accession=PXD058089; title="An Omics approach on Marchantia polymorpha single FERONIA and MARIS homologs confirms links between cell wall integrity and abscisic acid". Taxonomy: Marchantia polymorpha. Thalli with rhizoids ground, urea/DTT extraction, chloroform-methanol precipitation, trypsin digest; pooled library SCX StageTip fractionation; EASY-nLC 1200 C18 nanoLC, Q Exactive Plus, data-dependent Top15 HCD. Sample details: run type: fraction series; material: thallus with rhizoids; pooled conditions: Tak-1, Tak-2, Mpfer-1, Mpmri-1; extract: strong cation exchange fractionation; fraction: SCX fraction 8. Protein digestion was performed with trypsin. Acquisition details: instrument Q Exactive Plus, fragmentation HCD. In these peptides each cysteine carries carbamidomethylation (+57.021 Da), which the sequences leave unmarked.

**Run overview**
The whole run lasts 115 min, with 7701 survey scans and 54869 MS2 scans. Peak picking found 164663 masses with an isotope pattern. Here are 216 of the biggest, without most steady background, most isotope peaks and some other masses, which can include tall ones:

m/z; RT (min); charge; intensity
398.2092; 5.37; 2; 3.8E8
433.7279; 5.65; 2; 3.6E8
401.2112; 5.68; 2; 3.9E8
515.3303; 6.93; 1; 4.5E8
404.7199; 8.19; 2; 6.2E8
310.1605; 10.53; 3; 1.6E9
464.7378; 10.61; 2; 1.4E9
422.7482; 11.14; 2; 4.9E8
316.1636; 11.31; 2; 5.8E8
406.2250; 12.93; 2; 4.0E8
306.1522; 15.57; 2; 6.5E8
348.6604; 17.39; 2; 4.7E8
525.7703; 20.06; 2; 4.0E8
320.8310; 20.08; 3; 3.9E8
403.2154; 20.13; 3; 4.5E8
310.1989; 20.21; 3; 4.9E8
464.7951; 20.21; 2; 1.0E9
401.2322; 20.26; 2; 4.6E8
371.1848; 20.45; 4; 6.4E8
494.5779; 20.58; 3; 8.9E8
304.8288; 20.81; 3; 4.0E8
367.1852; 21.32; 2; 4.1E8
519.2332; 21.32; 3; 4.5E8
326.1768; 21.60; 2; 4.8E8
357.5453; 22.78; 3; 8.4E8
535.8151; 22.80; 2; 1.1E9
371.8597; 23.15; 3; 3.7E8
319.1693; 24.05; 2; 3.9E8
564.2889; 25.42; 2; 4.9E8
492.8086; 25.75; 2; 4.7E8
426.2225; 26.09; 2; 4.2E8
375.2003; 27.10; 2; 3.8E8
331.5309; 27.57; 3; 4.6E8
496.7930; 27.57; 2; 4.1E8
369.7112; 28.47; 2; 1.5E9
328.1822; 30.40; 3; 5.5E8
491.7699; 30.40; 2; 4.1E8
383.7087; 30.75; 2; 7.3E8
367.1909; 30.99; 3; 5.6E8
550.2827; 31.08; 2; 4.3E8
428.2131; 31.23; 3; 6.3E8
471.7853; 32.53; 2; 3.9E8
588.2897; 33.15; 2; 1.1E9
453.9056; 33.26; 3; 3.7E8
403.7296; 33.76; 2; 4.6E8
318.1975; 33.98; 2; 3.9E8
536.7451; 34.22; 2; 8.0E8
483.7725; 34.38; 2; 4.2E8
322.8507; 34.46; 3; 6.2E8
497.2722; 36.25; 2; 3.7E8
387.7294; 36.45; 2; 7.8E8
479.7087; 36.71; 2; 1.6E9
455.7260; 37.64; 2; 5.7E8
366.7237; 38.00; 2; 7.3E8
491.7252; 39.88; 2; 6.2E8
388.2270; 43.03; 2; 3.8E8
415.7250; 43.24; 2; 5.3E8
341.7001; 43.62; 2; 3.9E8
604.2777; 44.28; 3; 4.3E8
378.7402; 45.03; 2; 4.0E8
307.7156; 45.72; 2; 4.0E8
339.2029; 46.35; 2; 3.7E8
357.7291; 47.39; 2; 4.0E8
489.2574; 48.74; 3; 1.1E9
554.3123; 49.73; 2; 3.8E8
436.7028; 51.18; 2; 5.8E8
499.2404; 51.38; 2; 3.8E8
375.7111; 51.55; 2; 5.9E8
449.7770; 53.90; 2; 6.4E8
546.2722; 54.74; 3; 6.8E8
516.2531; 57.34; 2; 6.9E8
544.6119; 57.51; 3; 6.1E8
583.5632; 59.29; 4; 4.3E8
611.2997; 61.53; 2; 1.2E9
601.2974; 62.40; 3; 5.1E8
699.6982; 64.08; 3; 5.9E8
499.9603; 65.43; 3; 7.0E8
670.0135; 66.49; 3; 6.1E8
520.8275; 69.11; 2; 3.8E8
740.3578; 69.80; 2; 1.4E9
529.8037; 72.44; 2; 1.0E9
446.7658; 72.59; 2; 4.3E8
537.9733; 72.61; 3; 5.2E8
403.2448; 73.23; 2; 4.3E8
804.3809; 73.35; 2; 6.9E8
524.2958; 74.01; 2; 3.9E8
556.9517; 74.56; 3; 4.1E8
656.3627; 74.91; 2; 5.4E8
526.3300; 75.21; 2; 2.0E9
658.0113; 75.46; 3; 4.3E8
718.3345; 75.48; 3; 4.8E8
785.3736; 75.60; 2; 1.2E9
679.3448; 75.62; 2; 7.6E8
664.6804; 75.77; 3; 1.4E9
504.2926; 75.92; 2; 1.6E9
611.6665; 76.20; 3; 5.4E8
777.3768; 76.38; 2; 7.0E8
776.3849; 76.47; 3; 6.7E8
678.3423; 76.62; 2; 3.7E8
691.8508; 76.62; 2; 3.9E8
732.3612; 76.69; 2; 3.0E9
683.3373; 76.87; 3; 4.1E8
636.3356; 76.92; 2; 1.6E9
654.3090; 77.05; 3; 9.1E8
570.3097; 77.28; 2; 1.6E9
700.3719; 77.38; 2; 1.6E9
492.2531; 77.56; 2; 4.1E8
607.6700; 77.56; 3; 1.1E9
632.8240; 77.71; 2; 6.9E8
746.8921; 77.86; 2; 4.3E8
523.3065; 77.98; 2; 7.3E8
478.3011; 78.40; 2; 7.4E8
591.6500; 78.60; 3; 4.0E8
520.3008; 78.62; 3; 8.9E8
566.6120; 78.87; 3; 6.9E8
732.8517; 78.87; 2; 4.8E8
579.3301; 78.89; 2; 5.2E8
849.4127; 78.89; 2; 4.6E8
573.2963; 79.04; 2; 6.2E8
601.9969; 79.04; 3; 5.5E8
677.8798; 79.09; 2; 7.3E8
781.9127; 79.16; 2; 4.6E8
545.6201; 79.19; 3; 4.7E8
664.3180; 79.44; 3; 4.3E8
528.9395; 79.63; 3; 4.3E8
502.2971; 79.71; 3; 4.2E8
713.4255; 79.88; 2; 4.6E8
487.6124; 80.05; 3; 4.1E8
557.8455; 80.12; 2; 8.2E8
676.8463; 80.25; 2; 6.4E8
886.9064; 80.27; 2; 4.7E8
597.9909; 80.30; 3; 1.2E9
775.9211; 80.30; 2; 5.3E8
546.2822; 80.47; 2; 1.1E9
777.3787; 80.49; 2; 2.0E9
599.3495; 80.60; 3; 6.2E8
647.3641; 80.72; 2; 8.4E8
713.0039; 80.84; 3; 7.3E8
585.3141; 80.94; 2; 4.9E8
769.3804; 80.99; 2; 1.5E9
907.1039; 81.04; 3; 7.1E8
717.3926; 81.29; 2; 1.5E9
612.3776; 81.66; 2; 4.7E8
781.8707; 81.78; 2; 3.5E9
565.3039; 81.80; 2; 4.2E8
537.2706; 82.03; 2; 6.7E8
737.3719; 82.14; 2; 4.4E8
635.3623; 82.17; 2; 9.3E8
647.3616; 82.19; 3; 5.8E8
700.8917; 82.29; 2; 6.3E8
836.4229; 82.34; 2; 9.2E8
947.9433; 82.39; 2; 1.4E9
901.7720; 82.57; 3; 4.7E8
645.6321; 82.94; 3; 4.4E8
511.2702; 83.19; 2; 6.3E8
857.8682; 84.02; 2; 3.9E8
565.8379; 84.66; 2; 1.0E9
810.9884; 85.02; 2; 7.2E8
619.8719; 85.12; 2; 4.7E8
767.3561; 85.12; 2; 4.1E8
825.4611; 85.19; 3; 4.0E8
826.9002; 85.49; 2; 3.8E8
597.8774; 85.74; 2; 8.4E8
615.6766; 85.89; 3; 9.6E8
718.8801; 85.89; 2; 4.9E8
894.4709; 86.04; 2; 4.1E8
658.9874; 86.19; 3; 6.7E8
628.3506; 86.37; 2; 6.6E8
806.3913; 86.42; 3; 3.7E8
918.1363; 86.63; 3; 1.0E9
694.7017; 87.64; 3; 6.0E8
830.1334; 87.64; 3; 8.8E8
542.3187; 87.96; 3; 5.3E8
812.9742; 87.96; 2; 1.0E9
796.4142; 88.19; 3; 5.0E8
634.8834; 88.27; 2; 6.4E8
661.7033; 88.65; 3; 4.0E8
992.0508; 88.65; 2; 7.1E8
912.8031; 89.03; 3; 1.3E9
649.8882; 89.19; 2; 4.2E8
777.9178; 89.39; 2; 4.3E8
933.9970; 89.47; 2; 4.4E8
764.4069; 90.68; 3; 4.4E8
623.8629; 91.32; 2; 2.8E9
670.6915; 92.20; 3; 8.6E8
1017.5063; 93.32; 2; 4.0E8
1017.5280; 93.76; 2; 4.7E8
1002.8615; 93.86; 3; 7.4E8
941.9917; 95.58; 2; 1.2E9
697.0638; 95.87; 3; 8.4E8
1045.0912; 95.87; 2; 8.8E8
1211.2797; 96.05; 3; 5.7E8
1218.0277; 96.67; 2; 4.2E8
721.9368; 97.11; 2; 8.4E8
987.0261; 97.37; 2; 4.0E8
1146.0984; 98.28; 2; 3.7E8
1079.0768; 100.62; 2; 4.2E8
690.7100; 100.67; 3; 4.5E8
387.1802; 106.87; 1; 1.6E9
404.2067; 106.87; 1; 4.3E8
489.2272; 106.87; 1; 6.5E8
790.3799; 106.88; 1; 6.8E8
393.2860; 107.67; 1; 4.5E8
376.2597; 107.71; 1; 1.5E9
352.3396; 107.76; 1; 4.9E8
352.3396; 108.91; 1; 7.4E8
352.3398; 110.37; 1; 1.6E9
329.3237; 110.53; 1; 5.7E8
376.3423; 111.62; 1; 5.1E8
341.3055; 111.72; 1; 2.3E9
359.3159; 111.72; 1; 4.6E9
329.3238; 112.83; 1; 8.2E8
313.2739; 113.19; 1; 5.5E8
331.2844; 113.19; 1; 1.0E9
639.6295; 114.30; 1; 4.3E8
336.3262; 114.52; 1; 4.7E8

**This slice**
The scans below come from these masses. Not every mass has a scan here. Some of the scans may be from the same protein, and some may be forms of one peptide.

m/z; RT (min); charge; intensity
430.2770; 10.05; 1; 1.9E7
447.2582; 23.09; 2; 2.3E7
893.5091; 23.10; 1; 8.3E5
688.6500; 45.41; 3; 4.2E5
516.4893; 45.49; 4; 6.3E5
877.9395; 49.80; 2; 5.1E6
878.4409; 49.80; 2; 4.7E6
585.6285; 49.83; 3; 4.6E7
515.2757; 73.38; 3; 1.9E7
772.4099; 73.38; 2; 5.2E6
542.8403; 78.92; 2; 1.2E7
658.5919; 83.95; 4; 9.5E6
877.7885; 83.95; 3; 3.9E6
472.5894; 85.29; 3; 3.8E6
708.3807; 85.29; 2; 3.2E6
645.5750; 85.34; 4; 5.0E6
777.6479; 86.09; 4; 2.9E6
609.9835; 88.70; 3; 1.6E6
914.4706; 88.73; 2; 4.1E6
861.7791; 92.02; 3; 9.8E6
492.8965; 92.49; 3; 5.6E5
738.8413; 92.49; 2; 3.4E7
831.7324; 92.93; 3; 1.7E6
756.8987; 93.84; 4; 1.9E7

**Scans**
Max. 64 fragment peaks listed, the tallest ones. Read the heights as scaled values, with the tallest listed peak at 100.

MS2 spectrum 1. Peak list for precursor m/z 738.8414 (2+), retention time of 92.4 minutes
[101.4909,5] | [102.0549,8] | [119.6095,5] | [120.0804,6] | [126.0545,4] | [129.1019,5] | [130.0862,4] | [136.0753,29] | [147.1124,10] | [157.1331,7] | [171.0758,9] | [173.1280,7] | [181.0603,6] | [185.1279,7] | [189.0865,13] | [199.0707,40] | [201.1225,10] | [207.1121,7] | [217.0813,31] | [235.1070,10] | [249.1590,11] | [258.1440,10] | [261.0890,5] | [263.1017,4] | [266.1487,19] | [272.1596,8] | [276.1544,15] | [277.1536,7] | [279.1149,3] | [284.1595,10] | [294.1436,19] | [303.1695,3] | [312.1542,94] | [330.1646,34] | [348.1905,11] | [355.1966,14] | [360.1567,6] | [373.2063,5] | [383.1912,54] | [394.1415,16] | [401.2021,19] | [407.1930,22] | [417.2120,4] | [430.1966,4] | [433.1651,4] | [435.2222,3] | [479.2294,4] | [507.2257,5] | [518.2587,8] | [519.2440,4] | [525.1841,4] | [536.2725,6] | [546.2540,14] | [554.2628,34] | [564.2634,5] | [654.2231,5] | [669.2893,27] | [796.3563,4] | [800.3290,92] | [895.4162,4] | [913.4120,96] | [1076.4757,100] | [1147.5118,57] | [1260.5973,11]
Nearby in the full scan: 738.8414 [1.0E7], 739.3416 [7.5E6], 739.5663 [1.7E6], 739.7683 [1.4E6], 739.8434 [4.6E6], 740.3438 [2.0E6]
Peptide matches:
* ESLAYIMDFMEK | near certain
From: Serine hydrolase domain-containing protein (AXG93_773s1030, A0A176WCA1)
What each peak is: {"102.0549": "a1", "120.0804": "immonium F", "129.1019": "y1-H2O", "130.0862": "y1-NH3", "136.0753": "immonium Y", "147.1124": "y1", "157.1331": "internal-LA-CO", "173.1280": "internal-SL-CO", "185.1279": "internal-LA", "189.0865": "a2", "199.0707": "b2-H2O", "201.1225": "internal-SL", "207.1121": "internal-AY-CO", "217.0813": "b2", "235.1070": "internal-AY", "249.1590": "internal-YI-CO", "258.1440": "y2-H2O", "261.0890": "internal-ME", "263.1017": "internal-DF", "272.1596": "internal-SLA", "276.1544": "y2", "277.1536": "internal-YI", "279.1149": "internal-FM", "312.1542": "b3-H2O", "330.1646": "b3", "348.1905": "internal-LAY", "360.1567": "internal-IMD", "373.2063": "a4", "383.1912": "b4-H2O", "394.1415": "internal-MDF", "401.2021": "b4", "407.1930": "y3", "435.2222": "internal-SLAY", "479.2294": "internal-AYIM", "507.2257": "internal-IMDF", "525.1841": "internal-MDFM", "536.2725": "a5", "546.2540": "b5-H2O", "554.2628": "y4", "564.2634": "b5", "669.2893": "y5", "800.3290": "y6", "913.4120": "y7", "1076.4757": "y8", "1147.5118": "y9", "1260.5973": "y10"}

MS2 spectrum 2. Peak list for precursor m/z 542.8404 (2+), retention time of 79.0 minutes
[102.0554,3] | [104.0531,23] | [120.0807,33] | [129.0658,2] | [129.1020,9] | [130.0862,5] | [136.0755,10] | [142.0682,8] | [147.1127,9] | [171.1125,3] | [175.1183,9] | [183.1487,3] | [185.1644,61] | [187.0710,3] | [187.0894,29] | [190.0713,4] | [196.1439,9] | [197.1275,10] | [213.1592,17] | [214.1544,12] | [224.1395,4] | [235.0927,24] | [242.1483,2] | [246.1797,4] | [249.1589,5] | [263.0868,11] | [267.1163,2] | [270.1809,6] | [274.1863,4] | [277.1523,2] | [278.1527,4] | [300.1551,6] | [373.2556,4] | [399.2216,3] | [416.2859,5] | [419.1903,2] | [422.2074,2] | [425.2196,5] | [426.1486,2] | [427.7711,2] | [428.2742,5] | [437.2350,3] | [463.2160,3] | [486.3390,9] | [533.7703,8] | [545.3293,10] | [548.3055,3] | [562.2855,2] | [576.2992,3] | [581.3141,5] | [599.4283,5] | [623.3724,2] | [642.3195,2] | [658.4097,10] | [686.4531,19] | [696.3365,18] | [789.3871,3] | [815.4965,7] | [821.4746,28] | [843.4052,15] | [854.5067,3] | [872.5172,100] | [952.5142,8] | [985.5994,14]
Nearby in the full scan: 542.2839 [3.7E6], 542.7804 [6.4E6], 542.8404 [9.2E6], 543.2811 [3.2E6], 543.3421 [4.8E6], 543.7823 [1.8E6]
Peptide matches:
* VLGESLLVVR | near certain
From: Peptidyl-prolyl cis-trans isomerase (AXG93_136s1200, A0A176W6V4)
What each peak is: {"102.0554": "immonium E", "171.1125": "internal-LG", "175.1183": "y1", "185.1644": "a2", "187.0710": "internal-GE", "213.1592": "b2", "270.1809": "b3", "274.1863": "y2", "300.1551": "internal-LGE", "373.2556": "y3", "399.2216": "b4", "486.3390": "y4", "599.4283": "y5", "686.4531": "y6", "815.4965": "y7", "854.5067": "y8-H2O", "872.5172": "y8", "985.5994": "y9"}
Likely co-fragmented peptide: MMYIEGLVK, 2+, precursor 542.28. Ions: y1 147.1127, y2 246.1797, b2 263.0868, y4 416.2859, b3 426.1486, y5 545.3293, y6 658.4097, y7 821.4746, y8 952.5142

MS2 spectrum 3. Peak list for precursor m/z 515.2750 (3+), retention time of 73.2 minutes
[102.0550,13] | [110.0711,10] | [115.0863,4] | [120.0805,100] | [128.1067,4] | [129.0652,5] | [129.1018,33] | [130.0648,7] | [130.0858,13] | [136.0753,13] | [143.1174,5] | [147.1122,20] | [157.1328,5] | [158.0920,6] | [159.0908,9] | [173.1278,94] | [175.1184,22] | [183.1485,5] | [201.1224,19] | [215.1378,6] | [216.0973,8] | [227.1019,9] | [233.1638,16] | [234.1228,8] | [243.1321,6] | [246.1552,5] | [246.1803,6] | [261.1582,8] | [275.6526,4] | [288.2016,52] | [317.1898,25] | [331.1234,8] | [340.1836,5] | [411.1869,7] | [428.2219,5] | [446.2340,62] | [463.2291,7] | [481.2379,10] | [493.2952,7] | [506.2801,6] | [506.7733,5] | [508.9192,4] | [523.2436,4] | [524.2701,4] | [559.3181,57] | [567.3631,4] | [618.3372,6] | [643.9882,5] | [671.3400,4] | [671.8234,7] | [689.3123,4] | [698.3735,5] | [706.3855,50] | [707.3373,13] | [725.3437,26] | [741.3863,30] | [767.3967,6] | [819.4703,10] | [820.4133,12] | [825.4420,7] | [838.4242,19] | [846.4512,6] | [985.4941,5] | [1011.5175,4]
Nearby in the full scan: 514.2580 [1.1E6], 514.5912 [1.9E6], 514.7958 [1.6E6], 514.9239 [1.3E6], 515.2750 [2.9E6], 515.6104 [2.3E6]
Peptide matches:
* EGKPSPEIFLEAAR | near certain
From: riboflavin kinase (AXG93_2839s1320, A0A176VGX9)
What each peak is: {"102.0550": "a1", "120.0805": "immonium F", "158.0920": "y1-NH3", "175.1184": "y1", "215.1378": "internal-EI-CO", "227.1019": "internal-PE", "233.1638": "internal-IF-CO", "243.1321": "internal-EI", "246.1552": "y2", "261.1582": "internal-IF", "317.1898": "y3", "340.1836": "internal-PEI", "411.1869": "internal-PSPE", "428.2219": "y4-H2O", "446.2340": "y4", "481.2379": "b5-H2O", "524.2701": "internal-PSPEI", "559.3181": "y5", "671.3400": "internal-PSPEIF", "706.3855": "y6", "707.3373": "b7-H2O", "725.3437": "b7", "819.4703": "y7", "820.4133": "b8-H2O", "838.4242": "b8", "985.4941": "b9"}

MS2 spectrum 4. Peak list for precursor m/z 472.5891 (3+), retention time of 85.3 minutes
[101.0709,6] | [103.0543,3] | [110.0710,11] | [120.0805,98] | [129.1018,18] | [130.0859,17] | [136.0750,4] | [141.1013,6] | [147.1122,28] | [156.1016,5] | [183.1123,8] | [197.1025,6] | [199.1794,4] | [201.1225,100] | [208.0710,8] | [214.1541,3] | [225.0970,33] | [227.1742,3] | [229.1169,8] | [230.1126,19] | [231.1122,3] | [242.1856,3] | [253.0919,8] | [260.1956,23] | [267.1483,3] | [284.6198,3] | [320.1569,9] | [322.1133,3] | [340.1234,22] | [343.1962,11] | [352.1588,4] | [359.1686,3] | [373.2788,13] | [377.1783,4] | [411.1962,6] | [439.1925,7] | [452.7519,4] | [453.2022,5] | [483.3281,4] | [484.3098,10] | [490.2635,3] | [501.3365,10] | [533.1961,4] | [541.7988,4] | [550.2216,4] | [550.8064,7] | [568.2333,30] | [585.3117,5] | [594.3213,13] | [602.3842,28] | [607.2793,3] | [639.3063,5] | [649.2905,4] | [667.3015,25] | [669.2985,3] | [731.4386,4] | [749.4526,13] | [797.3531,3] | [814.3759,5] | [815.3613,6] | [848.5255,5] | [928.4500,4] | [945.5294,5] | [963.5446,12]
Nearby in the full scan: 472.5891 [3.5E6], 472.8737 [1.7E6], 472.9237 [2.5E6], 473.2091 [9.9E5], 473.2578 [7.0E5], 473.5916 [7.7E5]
Peptide matches:
* DLSHDVFTQILK | near certain
From: FACT complex subunit SSRP1 (AXG93_2818s1100, A0A176VYG2)
What each peak is: {"101.0709": "immonium Q", "110.0710": "immonium H", "120.0805": "immonium F", "129.1018": "y1-H2O", "130.0859": "y1-NH3", "147.1122": "y1", "197.1025": "internal-SH-CO", "199.1794": "internal-IL-CO", "201.1225": "a2", "225.0970": "internal-SH", "227.1742": "internal-IL", "229.1169": "b2", "230.1126": "internal-TQ", "242.1856": "y2-H2O", "253.0919": "internal-HD", "260.1956": "y2", "284.6198": "b5²⁺", "322.1133": "internal-SHD-H2O", "340.1234": "internal-SHD", "343.1962": "internal-TQI", "352.1588": "internal-HDV", "359.1686": "internal-FTQ-H2O", "373.2788": "y3", "377.1783": "internal-FTQ", "439.1925": "internal-SHDV", "453.2022": "b4", "483.3281": "y4-H2O", "484.3098": "y4-NH3", "490.2635": "internal-FTQI", "501.3365": "y4", "541.7988": "y9-H2O²⁺", "550.2216": "b5-H2O", "550.8064": "y9²⁺", "568.2333": "b5", "585.3117": "y10-H2O²⁺", "594.3213": "y10²⁺", "602.3842": "y5", "639.3063": "a6", "649.2905": "b6-H2O", "667.3015": "b6", "731.4386": "y6-H2O", "749.4526": "y6", "814.3759": "b7", "848.5255": "y7", "945.5294": "y8-H2O", "963.5446": "y8"}

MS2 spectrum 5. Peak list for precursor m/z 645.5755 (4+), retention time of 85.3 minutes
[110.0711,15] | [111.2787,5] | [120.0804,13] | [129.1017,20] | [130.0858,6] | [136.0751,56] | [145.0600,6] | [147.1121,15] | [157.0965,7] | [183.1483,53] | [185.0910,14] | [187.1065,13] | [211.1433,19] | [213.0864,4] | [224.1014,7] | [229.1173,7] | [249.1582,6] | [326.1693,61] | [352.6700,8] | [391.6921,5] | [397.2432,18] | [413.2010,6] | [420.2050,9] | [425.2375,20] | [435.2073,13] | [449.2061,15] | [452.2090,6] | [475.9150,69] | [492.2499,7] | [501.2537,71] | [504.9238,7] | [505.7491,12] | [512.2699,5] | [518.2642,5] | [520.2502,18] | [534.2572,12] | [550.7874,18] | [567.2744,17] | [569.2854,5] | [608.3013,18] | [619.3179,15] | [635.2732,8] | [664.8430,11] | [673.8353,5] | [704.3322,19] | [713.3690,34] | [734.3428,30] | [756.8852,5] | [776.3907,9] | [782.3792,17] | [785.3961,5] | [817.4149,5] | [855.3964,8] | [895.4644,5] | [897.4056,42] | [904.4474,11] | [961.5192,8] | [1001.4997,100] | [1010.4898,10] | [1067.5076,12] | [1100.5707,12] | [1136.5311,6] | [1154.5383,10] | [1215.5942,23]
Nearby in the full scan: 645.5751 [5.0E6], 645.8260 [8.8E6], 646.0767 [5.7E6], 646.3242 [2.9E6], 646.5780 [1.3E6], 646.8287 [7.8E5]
Peptide matches:
* DPGIHDVYLGSPIDVPSLHFSGEK | near certain
From: Serine hydrolase domain-containing protein (AXG93_773s1030, A0A176WCA1)
What each peak is: {"110.0711": "immonium H", "120.0804": "immonium F", "129.1017": "y1-H2O", "130.0858": "y1-NH3", "136.0751": "immonium Y", "145.0600": "internal-GS", "147.1121": "y1", "183.1483": "internal-PI-CO", "185.0910": "a2", "211.1433": "internal-PI", "213.0864": "b2", "229.1173": "internal-ID", "326.1693": "internal-PID", "352.6700": "y6²⁺", "397.2432": "internal-VPSL", "413.2010": "internal-SPID", "420.2050": "y4", "425.2375": "internal-PIDV", "449.2061": "b8²⁺", "475.9150": "y13³⁺", "492.2499": "y9-H2O²⁺", "501.2537": "y9²⁺", "504.9238": "y14³⁺", "505.7491": "b9²⁺", "520.2502": "b5", "534.2572": "b10²⁺", "550.7874": "y10²⁺", "567.2744": "y5", "608.3013": "y11²⁺", "619.3179": "internal-PGIHDV", "635.2732": "b6", "664.8430": "y12²⁺", "673.8353": "b13-H2O²⁺", "704.3322": "y6", "713.3690": "y13²⁺", "734.3428": "b7", "756.8852": "y14²⁺", "776.3907": "y15-H2O²⁺", "785.3961": "y15²⁺", "817.4149": "y7", "897.4056": "b8", "904.4474": "y8", "1001.4997": "y9", "1010.4898": "b9", "1067.5076": "b10", "1100.5707": "y10", "1136.5311": "b11-H2O", "1154.5383": "b11", "1215.5942": "y11"}

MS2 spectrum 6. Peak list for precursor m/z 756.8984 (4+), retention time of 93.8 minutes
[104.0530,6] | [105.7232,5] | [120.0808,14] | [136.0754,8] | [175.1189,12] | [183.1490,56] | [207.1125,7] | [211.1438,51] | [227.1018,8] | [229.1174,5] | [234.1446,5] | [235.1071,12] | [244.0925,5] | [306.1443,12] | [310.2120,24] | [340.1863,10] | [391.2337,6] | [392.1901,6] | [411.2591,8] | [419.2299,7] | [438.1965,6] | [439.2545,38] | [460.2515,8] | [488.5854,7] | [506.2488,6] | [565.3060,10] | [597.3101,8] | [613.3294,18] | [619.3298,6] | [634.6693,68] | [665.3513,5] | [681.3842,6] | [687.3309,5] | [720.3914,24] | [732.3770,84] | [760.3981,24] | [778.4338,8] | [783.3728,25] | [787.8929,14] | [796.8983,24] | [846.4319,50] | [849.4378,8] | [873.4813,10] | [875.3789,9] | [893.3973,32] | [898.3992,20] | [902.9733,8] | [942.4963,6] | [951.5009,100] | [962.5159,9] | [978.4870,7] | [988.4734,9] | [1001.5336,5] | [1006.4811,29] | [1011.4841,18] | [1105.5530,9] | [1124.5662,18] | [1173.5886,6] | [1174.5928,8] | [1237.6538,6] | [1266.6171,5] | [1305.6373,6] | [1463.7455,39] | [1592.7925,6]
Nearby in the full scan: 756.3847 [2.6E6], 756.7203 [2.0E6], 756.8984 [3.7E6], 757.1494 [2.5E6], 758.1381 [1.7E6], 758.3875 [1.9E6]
Peptide matches: no confident match

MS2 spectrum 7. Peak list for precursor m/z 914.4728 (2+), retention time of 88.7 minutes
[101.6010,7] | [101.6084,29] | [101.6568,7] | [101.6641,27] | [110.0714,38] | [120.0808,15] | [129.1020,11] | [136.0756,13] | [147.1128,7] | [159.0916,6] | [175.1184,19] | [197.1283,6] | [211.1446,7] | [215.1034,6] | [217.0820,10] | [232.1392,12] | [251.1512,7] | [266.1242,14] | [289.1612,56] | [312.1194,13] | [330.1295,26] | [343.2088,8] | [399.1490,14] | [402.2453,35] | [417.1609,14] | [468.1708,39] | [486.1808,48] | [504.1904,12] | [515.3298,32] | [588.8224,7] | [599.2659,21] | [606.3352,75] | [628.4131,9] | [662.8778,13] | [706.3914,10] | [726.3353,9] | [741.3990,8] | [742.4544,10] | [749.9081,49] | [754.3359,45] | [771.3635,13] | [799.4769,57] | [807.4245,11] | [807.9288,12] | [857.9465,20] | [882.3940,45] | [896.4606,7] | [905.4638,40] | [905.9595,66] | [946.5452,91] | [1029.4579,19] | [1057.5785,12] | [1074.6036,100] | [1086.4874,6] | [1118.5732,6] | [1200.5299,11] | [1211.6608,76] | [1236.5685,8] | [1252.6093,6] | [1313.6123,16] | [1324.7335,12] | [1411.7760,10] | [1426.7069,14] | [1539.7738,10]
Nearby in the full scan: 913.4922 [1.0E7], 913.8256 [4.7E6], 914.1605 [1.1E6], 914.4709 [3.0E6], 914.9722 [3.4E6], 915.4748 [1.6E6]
Peptide matches:
* [+42.0106]-ATDSSLHQFGNILLGGR | near certain
From: FACT complex subunit SSRP1 (AXG93_2818s1100, A0A176VYG2)
What each peak is: {"110.0714": "immonium H", "120.0808": "immonium F", "175.1184": "y1", "215.1034": "b2", "217.0820": "internal-TD", "232.1392": "y2", "251.1512": "internal-LH", "266.1242": "internal-HQ", "289.1612": "y3", "312.1194": "b3-H2O", "330.1295": "b3", "399.1490": "b4-H2O", "402.2453": "y4", "417.1609": "b4", "486.1808": "b5-H2O", "504.1904": "b5", "515.3298": "y5", "599.2659": "b6-H2O", "606.3352": "y11²⁺", "628.4131": "y6", "662.8778": "y12²⁺", "706.3914": "y13²⁺", "726.3353": "a7", "741.3990": "y14-NH3²⁺", "742.4544": "y7", "749.9081": "y14²⁺", "754.3359": "b7", "799.4769": "y8", "807.4245": "y15²⁺", "807.9288": "y15²⁺ isotope", "857.9465": "y16²⁺", "882.3940": "b8", "905.4638": "precursor-H2O²⁺", "905.9595": "precursor-NH3²⁺", "946.5452": "y9", "1029.4579": "b9", "1057.5785": "y10-NH3", "1074.6036": "y10", "1086.4874": "b10", "1200.5299": "b11", "1211.6608": "y11", "1313.6123": "b12", "1324.7335": "y12", "1411.7760": "y13", "1426.7069": "b13", "1539.7738": "b14"}

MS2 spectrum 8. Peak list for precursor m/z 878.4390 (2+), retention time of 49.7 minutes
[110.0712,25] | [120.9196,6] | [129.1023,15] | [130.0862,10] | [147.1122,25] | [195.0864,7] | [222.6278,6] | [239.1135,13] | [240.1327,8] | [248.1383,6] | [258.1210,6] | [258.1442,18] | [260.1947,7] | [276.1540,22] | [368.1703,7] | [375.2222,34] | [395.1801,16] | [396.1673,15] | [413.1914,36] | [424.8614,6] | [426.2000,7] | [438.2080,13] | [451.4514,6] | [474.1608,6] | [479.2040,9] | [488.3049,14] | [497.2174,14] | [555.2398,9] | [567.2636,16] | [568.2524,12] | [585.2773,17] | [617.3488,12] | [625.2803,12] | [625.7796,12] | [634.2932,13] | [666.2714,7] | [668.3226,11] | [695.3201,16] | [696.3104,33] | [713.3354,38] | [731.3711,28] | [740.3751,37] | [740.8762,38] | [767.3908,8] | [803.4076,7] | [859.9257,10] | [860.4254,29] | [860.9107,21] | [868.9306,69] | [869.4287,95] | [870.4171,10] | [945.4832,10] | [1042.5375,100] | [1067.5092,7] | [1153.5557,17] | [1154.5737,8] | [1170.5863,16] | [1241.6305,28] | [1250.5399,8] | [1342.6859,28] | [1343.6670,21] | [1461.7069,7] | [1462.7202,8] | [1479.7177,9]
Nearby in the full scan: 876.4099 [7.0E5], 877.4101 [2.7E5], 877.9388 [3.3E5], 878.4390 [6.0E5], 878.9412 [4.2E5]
Peptide matches:
* QFHTAQPAAADEIVEK isolated at M+1 | near certain
From: Serine hydrolase domain-containing protein (AXG93_773s1030, A0A176WCA1)
What each peak is: {"110.0712": "immonium H", "129.1023": "y1-H2O", "130.0862": "y1-NH3", "147.1122": "y1", "239.1135": "internal-HT", "240.1327": "internal-PAA", "248.1383": "a2", "258.1210": "b2-H2O", "258.1442": "y2-H2O", "276.1540": "y2", "375.2222": "y3", "395.1801": "b3-H2O", "396.1673": "b3-NH3", "413.1914": "b3", "426.2000": "internal-PAAAD", "438.2080": "internal-HTAQ", "488.3049": "y4", "497.2174": "b4-NH3", "555.2398": "internal-PAAADE", "567.2636": "b5-H2O", "568.2524": "b5-NH3", "585.2773": "b5", "617.3488": "y5", "625.2803": "b12-H2O²⁺", "625.7796": "b12-NH3²⁺", "634.2932": "b12²⁺", "695.3201": "b6-H2O", "696.3104": "b6-NH3", "713.3354": "b6", "803.4076": "y7", "868.9306": "precursor-H2O²⁺", "869.4287": "precursor-NH3²⁺", "945.4832": "y9", "1042.5375": "y10", "1153.5557": "y11-NH3", "1170.5863": "y11", "1241.6305": "y12", "1250.5399": "b12-NH3", "1342.6859": "y13", "1461.7069": "b14-H2O", "1462.7202": "b14-H2O isotope", "1479.7177": "b14"}

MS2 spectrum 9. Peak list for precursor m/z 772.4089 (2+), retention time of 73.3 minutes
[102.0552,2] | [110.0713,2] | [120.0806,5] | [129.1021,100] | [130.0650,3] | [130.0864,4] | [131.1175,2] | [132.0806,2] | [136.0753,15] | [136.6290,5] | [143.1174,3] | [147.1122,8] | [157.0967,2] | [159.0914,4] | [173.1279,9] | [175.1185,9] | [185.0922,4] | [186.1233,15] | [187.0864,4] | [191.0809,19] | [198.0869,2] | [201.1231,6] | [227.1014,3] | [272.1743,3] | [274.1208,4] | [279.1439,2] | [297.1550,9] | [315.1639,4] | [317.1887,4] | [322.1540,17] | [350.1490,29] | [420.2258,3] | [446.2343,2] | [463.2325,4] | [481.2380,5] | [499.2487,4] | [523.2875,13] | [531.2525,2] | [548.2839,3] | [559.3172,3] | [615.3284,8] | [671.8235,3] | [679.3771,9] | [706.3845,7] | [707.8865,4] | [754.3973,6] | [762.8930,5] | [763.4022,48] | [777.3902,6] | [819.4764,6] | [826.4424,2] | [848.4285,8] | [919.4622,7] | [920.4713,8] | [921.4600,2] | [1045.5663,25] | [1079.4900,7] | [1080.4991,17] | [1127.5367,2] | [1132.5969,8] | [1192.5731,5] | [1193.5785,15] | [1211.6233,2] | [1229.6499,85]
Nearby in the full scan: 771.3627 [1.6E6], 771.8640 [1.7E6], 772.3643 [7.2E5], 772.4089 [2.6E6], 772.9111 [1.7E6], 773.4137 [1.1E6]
Same neutral mass as scan 3, in a different charge state and at about the same time. Shared peaks include that scan's y1, y3, y4, y5, y6 and y7.
Peptide matches:
* EGKPSPEIFLEAAR | near certain
From: riboflavin kinase (AXG93_2839s1320, A0A176VGX9)
What each peak is: {"102.0552": "a1", "120.0806": "immonium F", "157.0967": "internal-PS-CO", "175.1185": "y1", "185.0922": "internal-PS", "186.1233": "internal-GK", "227.1014": "internal-PE", "297.1550": "b3-H2O", "315.1639": "b3", "317.1887": "y3", "446.2343": "y4", "481.2380": "b5-H2O", "499.2487": "b5", "523.2875": "y9²⁺", "559.3172": "y5", "615.3284": "y11²⁺", "679.3771": "y12²⁺", "706.3845": "y6", "707.8865": "y13²⁺", "763.4022": "precursor-H2O²⁺", "819.4764": "y7", "1045.5663": "y9", "1132.5969": "y10", "1211.6233": "y11-H2O", "1229.6499": "y11"}
Likely co-fragmented peptide: YWLCAATQQCIK, 2+, precursor 771.37. Ions: y1 147.1122, b2 350.1490, y3 420.2258, b3 463.2325, y4 548.2839, y6 777.3902, y7 848.4285, y8 919.4622, y9 1079.4900, y10 1192.5731

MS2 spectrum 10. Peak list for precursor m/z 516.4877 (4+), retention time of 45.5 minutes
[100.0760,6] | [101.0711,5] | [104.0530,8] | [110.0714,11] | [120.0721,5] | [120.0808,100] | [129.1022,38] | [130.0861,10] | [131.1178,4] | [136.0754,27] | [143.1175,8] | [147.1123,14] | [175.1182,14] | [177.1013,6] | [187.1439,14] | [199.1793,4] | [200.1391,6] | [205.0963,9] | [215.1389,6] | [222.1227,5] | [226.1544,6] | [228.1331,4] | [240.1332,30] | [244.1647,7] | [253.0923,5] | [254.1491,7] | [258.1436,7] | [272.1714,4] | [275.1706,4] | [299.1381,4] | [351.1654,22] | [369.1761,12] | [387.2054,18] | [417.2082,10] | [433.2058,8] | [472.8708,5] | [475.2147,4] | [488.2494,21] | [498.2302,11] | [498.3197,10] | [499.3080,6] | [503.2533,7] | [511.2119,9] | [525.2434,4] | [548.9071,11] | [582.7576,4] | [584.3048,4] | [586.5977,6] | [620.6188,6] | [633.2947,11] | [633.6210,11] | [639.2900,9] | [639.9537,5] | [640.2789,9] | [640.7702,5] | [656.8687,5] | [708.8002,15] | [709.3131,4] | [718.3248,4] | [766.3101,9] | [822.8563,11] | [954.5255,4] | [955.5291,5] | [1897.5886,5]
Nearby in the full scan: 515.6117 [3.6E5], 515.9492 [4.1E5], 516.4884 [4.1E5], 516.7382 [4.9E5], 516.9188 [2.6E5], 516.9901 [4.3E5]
Peptide matches:
* FGTILDHDDTDTDRGEGAK | near certain
From: GRPD C-terminal domain-containing protein (Mp_6g11870, A0AAF6BR21)
What each peak is: {"110.0714": "immonium H", "120.0808": "immonium F", "129.1022": "y1-H2O", "130.0861": "y1-NH3", "147.1123": "y1", "177.1013": "a2", "200.1391": "y2-H2O", "205.0963": "b2", "258.1436": "y3-NH3", "275.1706": "y3", "417.2082": "y8²⁺", "472.8708": "y13³⁺", "511.2119": "y14³⁺", "525.2434": "y10²⁺", "548.9071": "y15³⁺", "582.7576": "y11²⁺", "586.5977": "y16³⁺", "639.2900": "y18³⁺", "708.8002": "y13²⁺", "766.3101": "y14²⁺", "822.8563": "y15²⁺"}

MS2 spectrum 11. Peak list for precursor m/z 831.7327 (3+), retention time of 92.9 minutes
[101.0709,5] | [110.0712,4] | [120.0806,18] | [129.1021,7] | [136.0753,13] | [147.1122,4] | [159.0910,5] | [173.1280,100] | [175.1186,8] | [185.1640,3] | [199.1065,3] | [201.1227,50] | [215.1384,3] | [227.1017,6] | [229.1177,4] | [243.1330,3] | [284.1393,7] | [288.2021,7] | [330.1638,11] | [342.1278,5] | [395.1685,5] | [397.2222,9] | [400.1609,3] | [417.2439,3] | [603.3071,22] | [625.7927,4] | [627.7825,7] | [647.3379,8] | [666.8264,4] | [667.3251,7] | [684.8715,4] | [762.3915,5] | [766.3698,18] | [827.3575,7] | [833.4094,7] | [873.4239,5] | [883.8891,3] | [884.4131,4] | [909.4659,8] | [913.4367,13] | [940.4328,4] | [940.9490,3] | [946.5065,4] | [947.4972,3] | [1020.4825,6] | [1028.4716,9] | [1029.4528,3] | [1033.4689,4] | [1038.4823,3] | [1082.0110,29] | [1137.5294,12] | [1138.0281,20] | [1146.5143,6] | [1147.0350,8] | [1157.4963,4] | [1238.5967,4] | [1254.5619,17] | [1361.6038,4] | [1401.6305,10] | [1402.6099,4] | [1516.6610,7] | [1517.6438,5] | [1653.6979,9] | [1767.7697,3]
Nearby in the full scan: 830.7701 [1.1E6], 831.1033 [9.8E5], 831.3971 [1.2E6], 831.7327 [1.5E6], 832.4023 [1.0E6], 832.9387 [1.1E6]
Peptide matches:
* TVEPWLLHDFPEDFYGEELR isolated at M+1 | near certain
From: riboflavin kinase (AXG93_2839s1320, A0A176VGX9)
What each peak is: {"110.0712": "immonium H", "120.0806": "immonium F", "136.0753": "immonium Y", "159.0910": "immonium W", "173.1280": "a2", "175.1186": "y1", "199.1065": "internal-EP-CO", "201.1227": "b2", "215.1384": "internal-EL-CO", "227.1017": "internal-EP", "229.1177": "internal-VE", "243.1330": "internal-EL", "284.1393": "internal-PW", "288.2021": "y2", "330.1638": "b3", "342.1278": "internal-PED", "397.2222": "internal-PWL", "400.1609": "internal-HDF", "417.2439": "y3", "603.3071": "y5", "627.7825": "y10²⁺", "762.3915": "internal-PWLLHD", "766.3698": "y6", "827.3575": "y13²⁺", "883.8891": "y14²⁺", "913.4367": "y7", "940.4328": "y15²⁺", "1028.4716": "y8", "1029.4528": "b17-H2O²⁺", "1033.4689": "y16²⁺", "1038.4823": "b17²⁺", "1082.0110": "y17²⁺", "1137.5294": "y18-H2O²⁺", "1138.0281": "y18-NH3²⁺", "1146.5143": "y18²⁺", "1157.4963": "y9", "1238.5967": "b10", "1254.5619": "y10", "1401.6305": "y11", "1516.6610": "y12", "1653.6979": "y13"}

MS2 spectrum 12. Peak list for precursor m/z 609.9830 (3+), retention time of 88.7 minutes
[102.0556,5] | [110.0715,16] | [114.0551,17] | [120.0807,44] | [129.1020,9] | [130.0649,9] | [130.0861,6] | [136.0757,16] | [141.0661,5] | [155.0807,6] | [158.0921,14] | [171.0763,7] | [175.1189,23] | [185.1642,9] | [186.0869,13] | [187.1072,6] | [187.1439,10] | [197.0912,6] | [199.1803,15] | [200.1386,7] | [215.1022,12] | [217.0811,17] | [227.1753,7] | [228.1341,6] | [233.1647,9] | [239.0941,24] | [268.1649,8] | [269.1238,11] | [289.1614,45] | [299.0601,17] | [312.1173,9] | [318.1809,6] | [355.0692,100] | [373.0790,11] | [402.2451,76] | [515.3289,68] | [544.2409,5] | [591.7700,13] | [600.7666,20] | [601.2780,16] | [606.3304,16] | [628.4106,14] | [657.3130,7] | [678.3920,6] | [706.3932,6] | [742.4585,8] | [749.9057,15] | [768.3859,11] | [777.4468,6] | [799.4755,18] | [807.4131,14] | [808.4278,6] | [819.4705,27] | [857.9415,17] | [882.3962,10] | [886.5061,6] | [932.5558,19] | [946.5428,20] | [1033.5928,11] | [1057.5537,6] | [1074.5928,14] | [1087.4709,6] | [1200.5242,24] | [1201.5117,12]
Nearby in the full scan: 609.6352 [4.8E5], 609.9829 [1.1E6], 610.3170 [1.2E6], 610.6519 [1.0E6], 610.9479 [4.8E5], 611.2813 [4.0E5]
The same neutral mass as scan 7, at another charge and at about the same time. Recurring here: scan 7's y8, y9, y10, y11²⁺, y13²⁺, y14²⁺, y15²⁺ and y16²⁺.
Peptide matches:
* [+42.0106]-ATDSSLHQFGNILLGGR | near certain
From: FACT complex subunit SSRP1 (AXG93_2818s1100, A0A176VYG2)
What each peak is: {"110.0715": "immonium H", "114.0551": "b1", "120.0807": "immonium F", "158.0921": "y1-NH3", "175.1189": "y1", "187.1072": "a2", "197.0912": "b2-H2O", "199.1803": "internal-IL-CO", "200.1386": "internal-NI-CO", "215.1022": "b2", "217.0811": "internal-TD", "227.1753": "internal-IL", "228.1341": "internal-NI", "289.1614": "y3", "312.1173": "b3-H2O", "402.2451": "y4", "515.3289": "y5", "591.7700": "b11-H2O²⁺", "600.7666": "b11²⁺", "606.3304": "y11²⁺", "628.4106": "y6", "657.3130": "b12²⁺", "706.3932": "y13²⁺", "742.4585": "y7", "749.9057": "y14²⁺", "799.4755": "y8", "807.4131": "y15²⁺", "857.9415": "y16²⁺", "882.3962": "b8", "946.5428": "y9", "1074.5928": "y10", "1200.5242": "b11"}

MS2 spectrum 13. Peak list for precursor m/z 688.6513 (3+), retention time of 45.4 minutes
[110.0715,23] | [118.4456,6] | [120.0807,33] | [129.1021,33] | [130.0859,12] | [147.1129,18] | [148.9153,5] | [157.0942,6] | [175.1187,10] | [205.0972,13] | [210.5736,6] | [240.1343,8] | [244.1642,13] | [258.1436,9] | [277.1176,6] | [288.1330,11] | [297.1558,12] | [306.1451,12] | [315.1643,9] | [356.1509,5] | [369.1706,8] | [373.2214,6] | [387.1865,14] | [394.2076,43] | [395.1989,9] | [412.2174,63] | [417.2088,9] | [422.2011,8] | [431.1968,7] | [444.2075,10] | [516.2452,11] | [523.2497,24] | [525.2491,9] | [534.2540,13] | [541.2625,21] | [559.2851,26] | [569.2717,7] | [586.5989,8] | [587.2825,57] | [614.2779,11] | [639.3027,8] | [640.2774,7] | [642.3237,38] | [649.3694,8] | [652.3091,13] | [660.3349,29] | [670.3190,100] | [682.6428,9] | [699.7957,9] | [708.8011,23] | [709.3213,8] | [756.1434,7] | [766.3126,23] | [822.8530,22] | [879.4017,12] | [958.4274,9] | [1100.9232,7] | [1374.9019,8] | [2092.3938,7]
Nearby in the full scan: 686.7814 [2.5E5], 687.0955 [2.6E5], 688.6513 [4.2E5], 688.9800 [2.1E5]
Peptide matches:
* FGTILDHDDTDTDRGEGAK isolated at M+1 | near certain
From: GRPD C-terminal domain-containing protein (Mp_6g11870, A0AAF6BR21)
What each peak is: {"110.0715": "immonium H", "120.0807": "immonium F", "129.1021": "y1-H2O", "130.0859": "y1-NH3", "147.1129": "y1", "205.0972": "b2", "258.1436": "y3-NH3", "288.1330": "b3-H2O", "306.1451": "b3", "387.1865": "y4-NH3", "417.2088": "y8²⁺", "444.2075": "y5-NH3", "516.2452": "y10-H2O²⁺", "525.2491": "y10²⁺", "586.5989": "y16³⁺", "640.2774": "y12²⁺", "682.6428": "precursor-NH3³⁺", "699.7957": "y13-H2O²⁺", "708.8011": "y13²⁺", "766.3126": "y14²⁺", "822.8530": "y15²⁺", "879.4017": "y16²⁺", "958.4274": "y18²⁺"}

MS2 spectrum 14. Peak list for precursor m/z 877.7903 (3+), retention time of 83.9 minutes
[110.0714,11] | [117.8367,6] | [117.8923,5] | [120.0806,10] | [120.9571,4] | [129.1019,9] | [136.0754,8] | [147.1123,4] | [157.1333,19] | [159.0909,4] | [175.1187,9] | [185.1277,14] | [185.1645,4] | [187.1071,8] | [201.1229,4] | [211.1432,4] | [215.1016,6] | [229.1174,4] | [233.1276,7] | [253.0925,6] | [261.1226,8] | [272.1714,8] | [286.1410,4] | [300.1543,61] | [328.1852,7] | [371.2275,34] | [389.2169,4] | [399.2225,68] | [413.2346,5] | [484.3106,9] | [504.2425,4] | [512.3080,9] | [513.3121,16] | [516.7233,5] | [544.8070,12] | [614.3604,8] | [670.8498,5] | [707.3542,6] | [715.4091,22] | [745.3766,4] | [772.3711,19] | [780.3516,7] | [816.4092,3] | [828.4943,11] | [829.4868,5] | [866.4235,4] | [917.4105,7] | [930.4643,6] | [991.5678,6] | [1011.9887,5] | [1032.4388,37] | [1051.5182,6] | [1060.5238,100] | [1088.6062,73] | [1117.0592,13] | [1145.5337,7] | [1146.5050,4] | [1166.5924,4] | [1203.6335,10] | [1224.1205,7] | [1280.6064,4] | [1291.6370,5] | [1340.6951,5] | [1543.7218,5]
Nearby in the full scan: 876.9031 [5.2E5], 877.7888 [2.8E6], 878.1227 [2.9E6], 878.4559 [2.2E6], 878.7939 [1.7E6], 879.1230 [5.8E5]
Peptide matches:
* ALDVIPYKDFEHDPYLTTPIQR | near certain
From: riboflavin kinase (AXG93_2839s1320, A0A176VGX9)
What each peak is: {"110.0714": "immonium H", "120.0806": "immonium F", "136.0754": "immonium Y", "157.1333": "a2", "175.1187": "y1", "185.1277": "b2", "187.1071": "internal-DV-CO", "201.1229": "internal-LD-CO", "211.1432": "internal-IP", "215.1016": "internal-DV", "229.1174": "internal-LD", "233.1276": "internal-PY-CO", "253.0925": "internal-HD", "261.1226": "internal-PY", "300.1543": "b3", "328.1852": "internal-LDV", "371.2275": "a4", "389.2169": "internal-PYK", "399.2225": "b4", "484.3106": "a5", "504.2425": "internal-PYKD", "512.3080": "b5", "513.3121": "y4", "544.8070": "y9²⁺", "614.3604": "y5", "670.8498": "y11²⁺", "715.4091": "y6", "772.3711": "b13²⁺", "780.3516": "internal-PYKDFE", "816.4092": "y20³⁺", "828.4943": "y7", "866.4235": "y14²⁺", "930.4643": "y15²⁺", "991.5678": "y8", "1011.9887": "y16²⁺", "1051.5182": "b18-NH3²⁺", "1060.5238": "y17²⁺", "1088.6062": "y9", "1117.0592": "y18²⁺", "1166.5924": "y19²⁺", "1203.6335": "y10", "1224.1205": "y20²⁺", "1291.6370": "b11", "1340.6951": "y11", "1543.7218": "b13"}

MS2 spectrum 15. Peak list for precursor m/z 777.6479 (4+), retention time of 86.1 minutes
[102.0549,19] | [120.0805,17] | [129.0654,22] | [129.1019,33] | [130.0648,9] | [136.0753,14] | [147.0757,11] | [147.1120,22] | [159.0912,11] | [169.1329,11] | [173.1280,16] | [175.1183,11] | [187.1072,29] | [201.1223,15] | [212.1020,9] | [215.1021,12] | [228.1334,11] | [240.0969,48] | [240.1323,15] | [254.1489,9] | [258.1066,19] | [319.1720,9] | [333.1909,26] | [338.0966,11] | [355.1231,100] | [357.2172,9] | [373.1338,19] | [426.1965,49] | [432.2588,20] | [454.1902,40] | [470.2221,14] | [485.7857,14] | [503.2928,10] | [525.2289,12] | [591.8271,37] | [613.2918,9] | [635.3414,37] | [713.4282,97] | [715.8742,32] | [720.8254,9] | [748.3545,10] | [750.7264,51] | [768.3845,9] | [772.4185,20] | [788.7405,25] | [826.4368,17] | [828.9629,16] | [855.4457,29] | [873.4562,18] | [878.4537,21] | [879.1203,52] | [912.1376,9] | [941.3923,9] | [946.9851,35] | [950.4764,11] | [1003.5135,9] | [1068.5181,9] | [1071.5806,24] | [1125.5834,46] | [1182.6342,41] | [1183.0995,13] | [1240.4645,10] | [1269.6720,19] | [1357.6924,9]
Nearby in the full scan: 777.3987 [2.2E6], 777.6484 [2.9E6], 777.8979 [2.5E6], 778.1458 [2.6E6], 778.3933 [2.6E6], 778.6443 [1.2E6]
Peptide matches:
* EQDVASLNPFLHANMGISPDEKPLAISGR isolated at M+1 | very likely
* EQDVASLN[+0.9840]PFLHANMGISPDEKPLAISGR | long shot
From: FACT complex subunit SSRP1 (AXG93_2818s1100, A0A176VYG2)
What each peak is (top candidate): {"102.0549": "a1", "120.0805": "immonium F", "173.1280": "internal-SL-CO", "175.1183": "y1", "187.1072": "internal-DV-CO", "201.1223": "internal-SL", "212.1020": "internal-NP", "215.1021": "internal-DV", "228.1334": "internal-LN", "240.0969": "b2-H2O", "258.1066": "b2", "319.1720": "y3", "355.1231": "b3-H2O", "357.2172": "y7²⁺", "373.1338": "b3", "432.2588": "y4", "454.1902": "b4-H2O", "470.2221": "internal-PDEK", "485.7857": "y9²⁺", "503.2928": "y5", "525.2289": "b5-H2O", "591.8271": "y11²⁺", "635.3414": "y12²⁺", "713.4282": "y7", "750.7264": "y21³⁺", "788.7405": "y22³⁺", "826.4368": "y23³⁺", "855.4457": "y24³⁺", "878.4537": "y17²⁺", "879.1203": "y25³⁺", "912.1376": "y26³⁺", "946.9851": "y18²⁺", "950.4764": "y27³⁺", "1003.5135": "y19²⁺", "1125.5834": "y21²⁺", "1182.6342": "y11", "1269.6720": "y12"}

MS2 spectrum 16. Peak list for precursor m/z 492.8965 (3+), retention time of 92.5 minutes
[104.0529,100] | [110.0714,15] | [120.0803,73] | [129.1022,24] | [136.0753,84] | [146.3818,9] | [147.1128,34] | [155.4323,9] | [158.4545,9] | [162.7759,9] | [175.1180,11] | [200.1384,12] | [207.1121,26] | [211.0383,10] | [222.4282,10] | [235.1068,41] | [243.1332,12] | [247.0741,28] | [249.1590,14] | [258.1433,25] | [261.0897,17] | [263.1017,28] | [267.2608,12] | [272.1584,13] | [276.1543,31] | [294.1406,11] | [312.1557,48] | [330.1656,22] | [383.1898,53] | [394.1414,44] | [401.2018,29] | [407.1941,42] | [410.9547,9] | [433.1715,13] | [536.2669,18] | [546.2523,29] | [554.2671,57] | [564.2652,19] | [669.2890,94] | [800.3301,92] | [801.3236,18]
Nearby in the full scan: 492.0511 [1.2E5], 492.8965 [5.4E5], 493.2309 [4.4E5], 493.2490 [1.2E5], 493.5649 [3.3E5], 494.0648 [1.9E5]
The same neutral mass as scan 1, at another charge and at about the same time. The peaks in common include that scan's b4, b5, y1, y2, y3, y4, y5 and y6.
Peptide matches:
* ESLAYIMDFMEK | near certain
From: Serine hydrolase domain-containing protein (AXG93_773s1030, A0A176WCA1)
What each peak is: {"104.0529": "immonium M", "120.0803": "immonium F", "129.1022": "y1-H2O", "136.0753": "immonium Y", "147.1128": "y1", "207.1121": "internal-AY-CO", "235.1068": "internal-AY", "247.0741": "internal-MD", "258.1433": "y2-H2O", "261.0897": "internal-ME", "263.1017": "internal-DF", "272.1584": "internal-SLA", "276.1543": "y2", "312.1557": "b3-H2O", "330.1656": "b3", "383.1898": "b4-H2O", "394.1414": "internal-MDF", "401.2018": "b4", "407.1941": "y3", "536.2669": "a5", "546.2523": "b5-H2O", "554.2671": "y4", "564.2652": "b5", "669.2890": "y5", "800.3301": "y6"}

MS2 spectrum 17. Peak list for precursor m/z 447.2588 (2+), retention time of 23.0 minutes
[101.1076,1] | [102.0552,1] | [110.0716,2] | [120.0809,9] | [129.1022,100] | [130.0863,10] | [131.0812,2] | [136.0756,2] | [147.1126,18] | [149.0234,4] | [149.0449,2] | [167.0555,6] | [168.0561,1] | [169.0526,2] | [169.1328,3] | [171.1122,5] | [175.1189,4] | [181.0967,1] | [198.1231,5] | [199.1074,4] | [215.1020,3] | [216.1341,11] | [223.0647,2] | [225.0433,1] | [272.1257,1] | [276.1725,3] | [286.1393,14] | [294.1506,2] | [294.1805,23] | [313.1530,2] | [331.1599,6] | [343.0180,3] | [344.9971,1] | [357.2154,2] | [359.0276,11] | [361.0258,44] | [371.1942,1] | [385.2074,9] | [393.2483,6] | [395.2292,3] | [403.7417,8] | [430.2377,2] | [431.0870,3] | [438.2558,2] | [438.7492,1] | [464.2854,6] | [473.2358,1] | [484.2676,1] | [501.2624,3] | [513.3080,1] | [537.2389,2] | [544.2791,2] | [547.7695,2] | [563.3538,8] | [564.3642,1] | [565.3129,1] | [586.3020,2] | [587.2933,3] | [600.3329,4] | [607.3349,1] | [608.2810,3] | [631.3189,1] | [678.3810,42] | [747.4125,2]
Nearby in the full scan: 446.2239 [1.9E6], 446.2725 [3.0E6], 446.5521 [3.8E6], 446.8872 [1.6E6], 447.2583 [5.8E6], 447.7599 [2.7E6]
Peptide matches:
* SKDVAVFK | near certain
From: Phytocyanin domain-containing protein (AXG93_4182s1360, A0A176VE28)
What each peak is: {"101.1076": "immonium K", "120.0809": "immonium F", "129.1022": "y1-H2O", "130.0863": "y1-NH3", "147.1126": "y1", "171.1122": "internal-VA", "198.1231": "b2-H2O", "199.1074": "b2-NH3", "215.1020": "internal-DV", "216.1341": "b2", "276.1725": "y2-H2O", "286.1393": "internal-DVA", "294.1805": "y2", "313.1530": "b3-H2O", "331.1599": "b3", "385.2074": "internal-DVAV", "393.2483": "y3", "395.2292": "y7-NH3²⁺", "403.7417": "y7²⁺", "438.2558": "precursor-H2O²⁺", "464.2854": "y4", "501.2624": "b5", "563.3538": "y5", "600.3329": "b6", "678.3810": "y6"}

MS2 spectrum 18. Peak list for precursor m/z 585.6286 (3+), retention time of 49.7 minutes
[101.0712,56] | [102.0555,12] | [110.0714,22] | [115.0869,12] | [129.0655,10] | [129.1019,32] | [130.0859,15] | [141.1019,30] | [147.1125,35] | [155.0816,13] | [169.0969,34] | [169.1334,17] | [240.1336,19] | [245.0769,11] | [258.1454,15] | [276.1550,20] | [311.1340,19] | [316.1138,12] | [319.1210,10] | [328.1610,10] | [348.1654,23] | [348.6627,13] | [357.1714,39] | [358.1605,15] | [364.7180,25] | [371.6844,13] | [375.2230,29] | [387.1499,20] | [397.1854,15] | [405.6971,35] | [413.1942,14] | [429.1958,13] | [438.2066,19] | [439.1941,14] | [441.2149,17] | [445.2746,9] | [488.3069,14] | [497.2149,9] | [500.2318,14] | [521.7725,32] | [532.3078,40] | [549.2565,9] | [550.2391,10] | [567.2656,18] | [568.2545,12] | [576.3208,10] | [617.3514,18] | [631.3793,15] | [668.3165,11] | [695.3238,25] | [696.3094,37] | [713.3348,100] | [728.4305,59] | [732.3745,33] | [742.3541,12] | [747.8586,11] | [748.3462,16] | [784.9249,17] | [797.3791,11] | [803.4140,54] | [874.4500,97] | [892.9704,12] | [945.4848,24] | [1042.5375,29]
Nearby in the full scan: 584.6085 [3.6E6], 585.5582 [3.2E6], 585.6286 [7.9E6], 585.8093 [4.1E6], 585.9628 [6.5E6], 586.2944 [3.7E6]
Peptide matches:
* QFHTAQPAAADEIVEK | near certain
From: Serine hydrolase domain-containing protein (AXG93_773s1030, A0A176WCA1)
What each peak is: {"101.0712": "a1", "102.0555": "immonium E", "110.0714": "immonium H", "129.1019": "y1-H2O", "130.0859": "y1-NH3", "141.1019": "internal-PA-CO", "147.1125": "y1", "169.0969": "internal-PA", "240.1336": "internal-PAA", "245.0769": "internal-DE", "258.1454": "y2-H2O", "276.1550": "y2", "316.1138": "internal-ADE", "348.1654": "b6-H2O²⁺", "357.1714": "b6²⁺", "358.1605": "internal-DEI", "375.2230": "y3", "387.1499": "internal-AADE", "397.1854": "b7-NH3²⁺", "405.6971": "b7²⁺", "413.1942": "b3", "429.1958": "internal-ADEI", "438.2066": "internal-HTAQ", "441.2149": "b8²⁺", "488.3069": "y4", "497.2149": "b4-NH3", "521.7725": "y10²⁺", "567.2656": "b5-H2O", "568.2545": "b5-NH3", "617.3514": "y5", "695.3238": "b6-H2O", "696.3094": "b6-NH3", "713.3348": "b6", "732.3745": "y6", "803.4140": "y7", "874.4500": "y8", "945.4848": "y9", "1042.5375": "y10"}

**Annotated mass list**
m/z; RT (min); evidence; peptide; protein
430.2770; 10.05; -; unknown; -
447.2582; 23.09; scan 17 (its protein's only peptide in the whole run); SKDVAVFK; Phytocyanin domain-containing protein (A0A176VE28) (rests on one peptide)
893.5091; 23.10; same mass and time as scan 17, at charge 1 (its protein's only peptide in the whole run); SKDVAVFK; Phytocyanin domain-containing protein (A0A176VE28) (rests on one peptide)
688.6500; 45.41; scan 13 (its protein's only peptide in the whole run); FGTILDHDDTDTDRGEGAK isolated at M+1; GRPD C-terminal domain-containing protein (A0AAF6BR21) (rests on one peptide)
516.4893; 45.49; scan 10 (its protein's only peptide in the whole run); FGTILDHDDTDTDRGEGAK; GRPD C-terminal domain-containing protein (A0AAF6BR21) (rests on one peptide)
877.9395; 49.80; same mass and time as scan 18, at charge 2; QFHTAQPAAADEIVEK; Serine hydrolase domain-containing protein (A0A176WCA1)
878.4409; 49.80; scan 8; QFHTAQPAAADEIVEK isolated at M+1; Serine hydrolase domain-containing protein (A0A176WCA1)
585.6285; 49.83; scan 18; QFHTAQPAAADEIVEK; Serine hydrolase domain-containing protein (A0A176WCA1)
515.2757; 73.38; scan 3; EGKPSPEIFLEAAR; riboflavin kinase (A0A176VGX9)
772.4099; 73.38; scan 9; EGKPSPEIFLEAAR; riboflavin kinase (A0A176VGX9)
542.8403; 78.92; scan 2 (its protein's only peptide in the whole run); VLGESLLVVR; Peptidyl-prolyl cis-trans isomerase (A0A176W6V4) (rests on one peptide)
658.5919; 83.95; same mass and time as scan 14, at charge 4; ALDVIPYKDFEHDPYLTTPIQR; riboflavin kinase (A0A176VGX9)
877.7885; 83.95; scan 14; ALDVIPYKDFEHDPYLTTPIQR; riboflavin kinase (A0A176VGX9)
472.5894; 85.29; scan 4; DLSHDVFTQILK; FACT complex subunit SSRP1 (A0A176VYG2)
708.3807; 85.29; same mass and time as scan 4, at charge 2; DLSHDVFTQILK; FACT complex subunit SSRP1 (A0A176VYG2)
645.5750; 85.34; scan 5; DPGIHDVYLGSPIDVPSLHFSGEK; Serine hydrolase domain-containing protein (A0A176WCA1)
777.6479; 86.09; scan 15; EQDVASLNPFLHANMGISPDEKPLAISGR isolated at M+1; FACT complex subunit SSRP1 (A0A176VYG2)
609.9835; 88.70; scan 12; [+42.0106]-ATDSSLHQFGNILLGGR; FACT complex subunit SSRP1 (A0A176VYG2)
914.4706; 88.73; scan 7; [+42.0106]-ATDSSLHQFGNILLGGR; FACT complex subunit SSRP1 (A0A176VYG2)
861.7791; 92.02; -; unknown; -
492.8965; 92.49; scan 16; ESLAYIMDFMEK; Serine hydrolase domain-containing protein (A0A176WCA1)
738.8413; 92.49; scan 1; ESLAYIMDFMEK; Serine hydrolase domain-containing protein (A0A176WCA1)
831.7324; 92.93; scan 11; TVEPWLLHDFPEDFYGEELR isolated at M+1; riboflavin kinase (A0A176VGX9)
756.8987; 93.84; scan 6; unknown; -

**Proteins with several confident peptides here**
- Scans 1, 5, 8, 16 and 18: 3 peptides of Serine hydrolase domain-containing protein (AXG93_773s1030, A0A176WCA1). These scans cover residues 82-93, 177-200 and 245-260 of its 260 residues.
- Scans 3, 9, 11 and 14: 3 peptides of riboflavin kinase (AXG93_2839s1320, A0A176VGX9). These scans cover residues 151-164, 315-334 and 367-388 of its 396 residues.
- Scans 4, 7, 12 and 15: 3 peptides of FACT complex subunit SSRP1 (AXG93_2818s1100, A0A176VYG2). These scans cover residues 2-18, 82-110 and 321-332 of its 665 residues.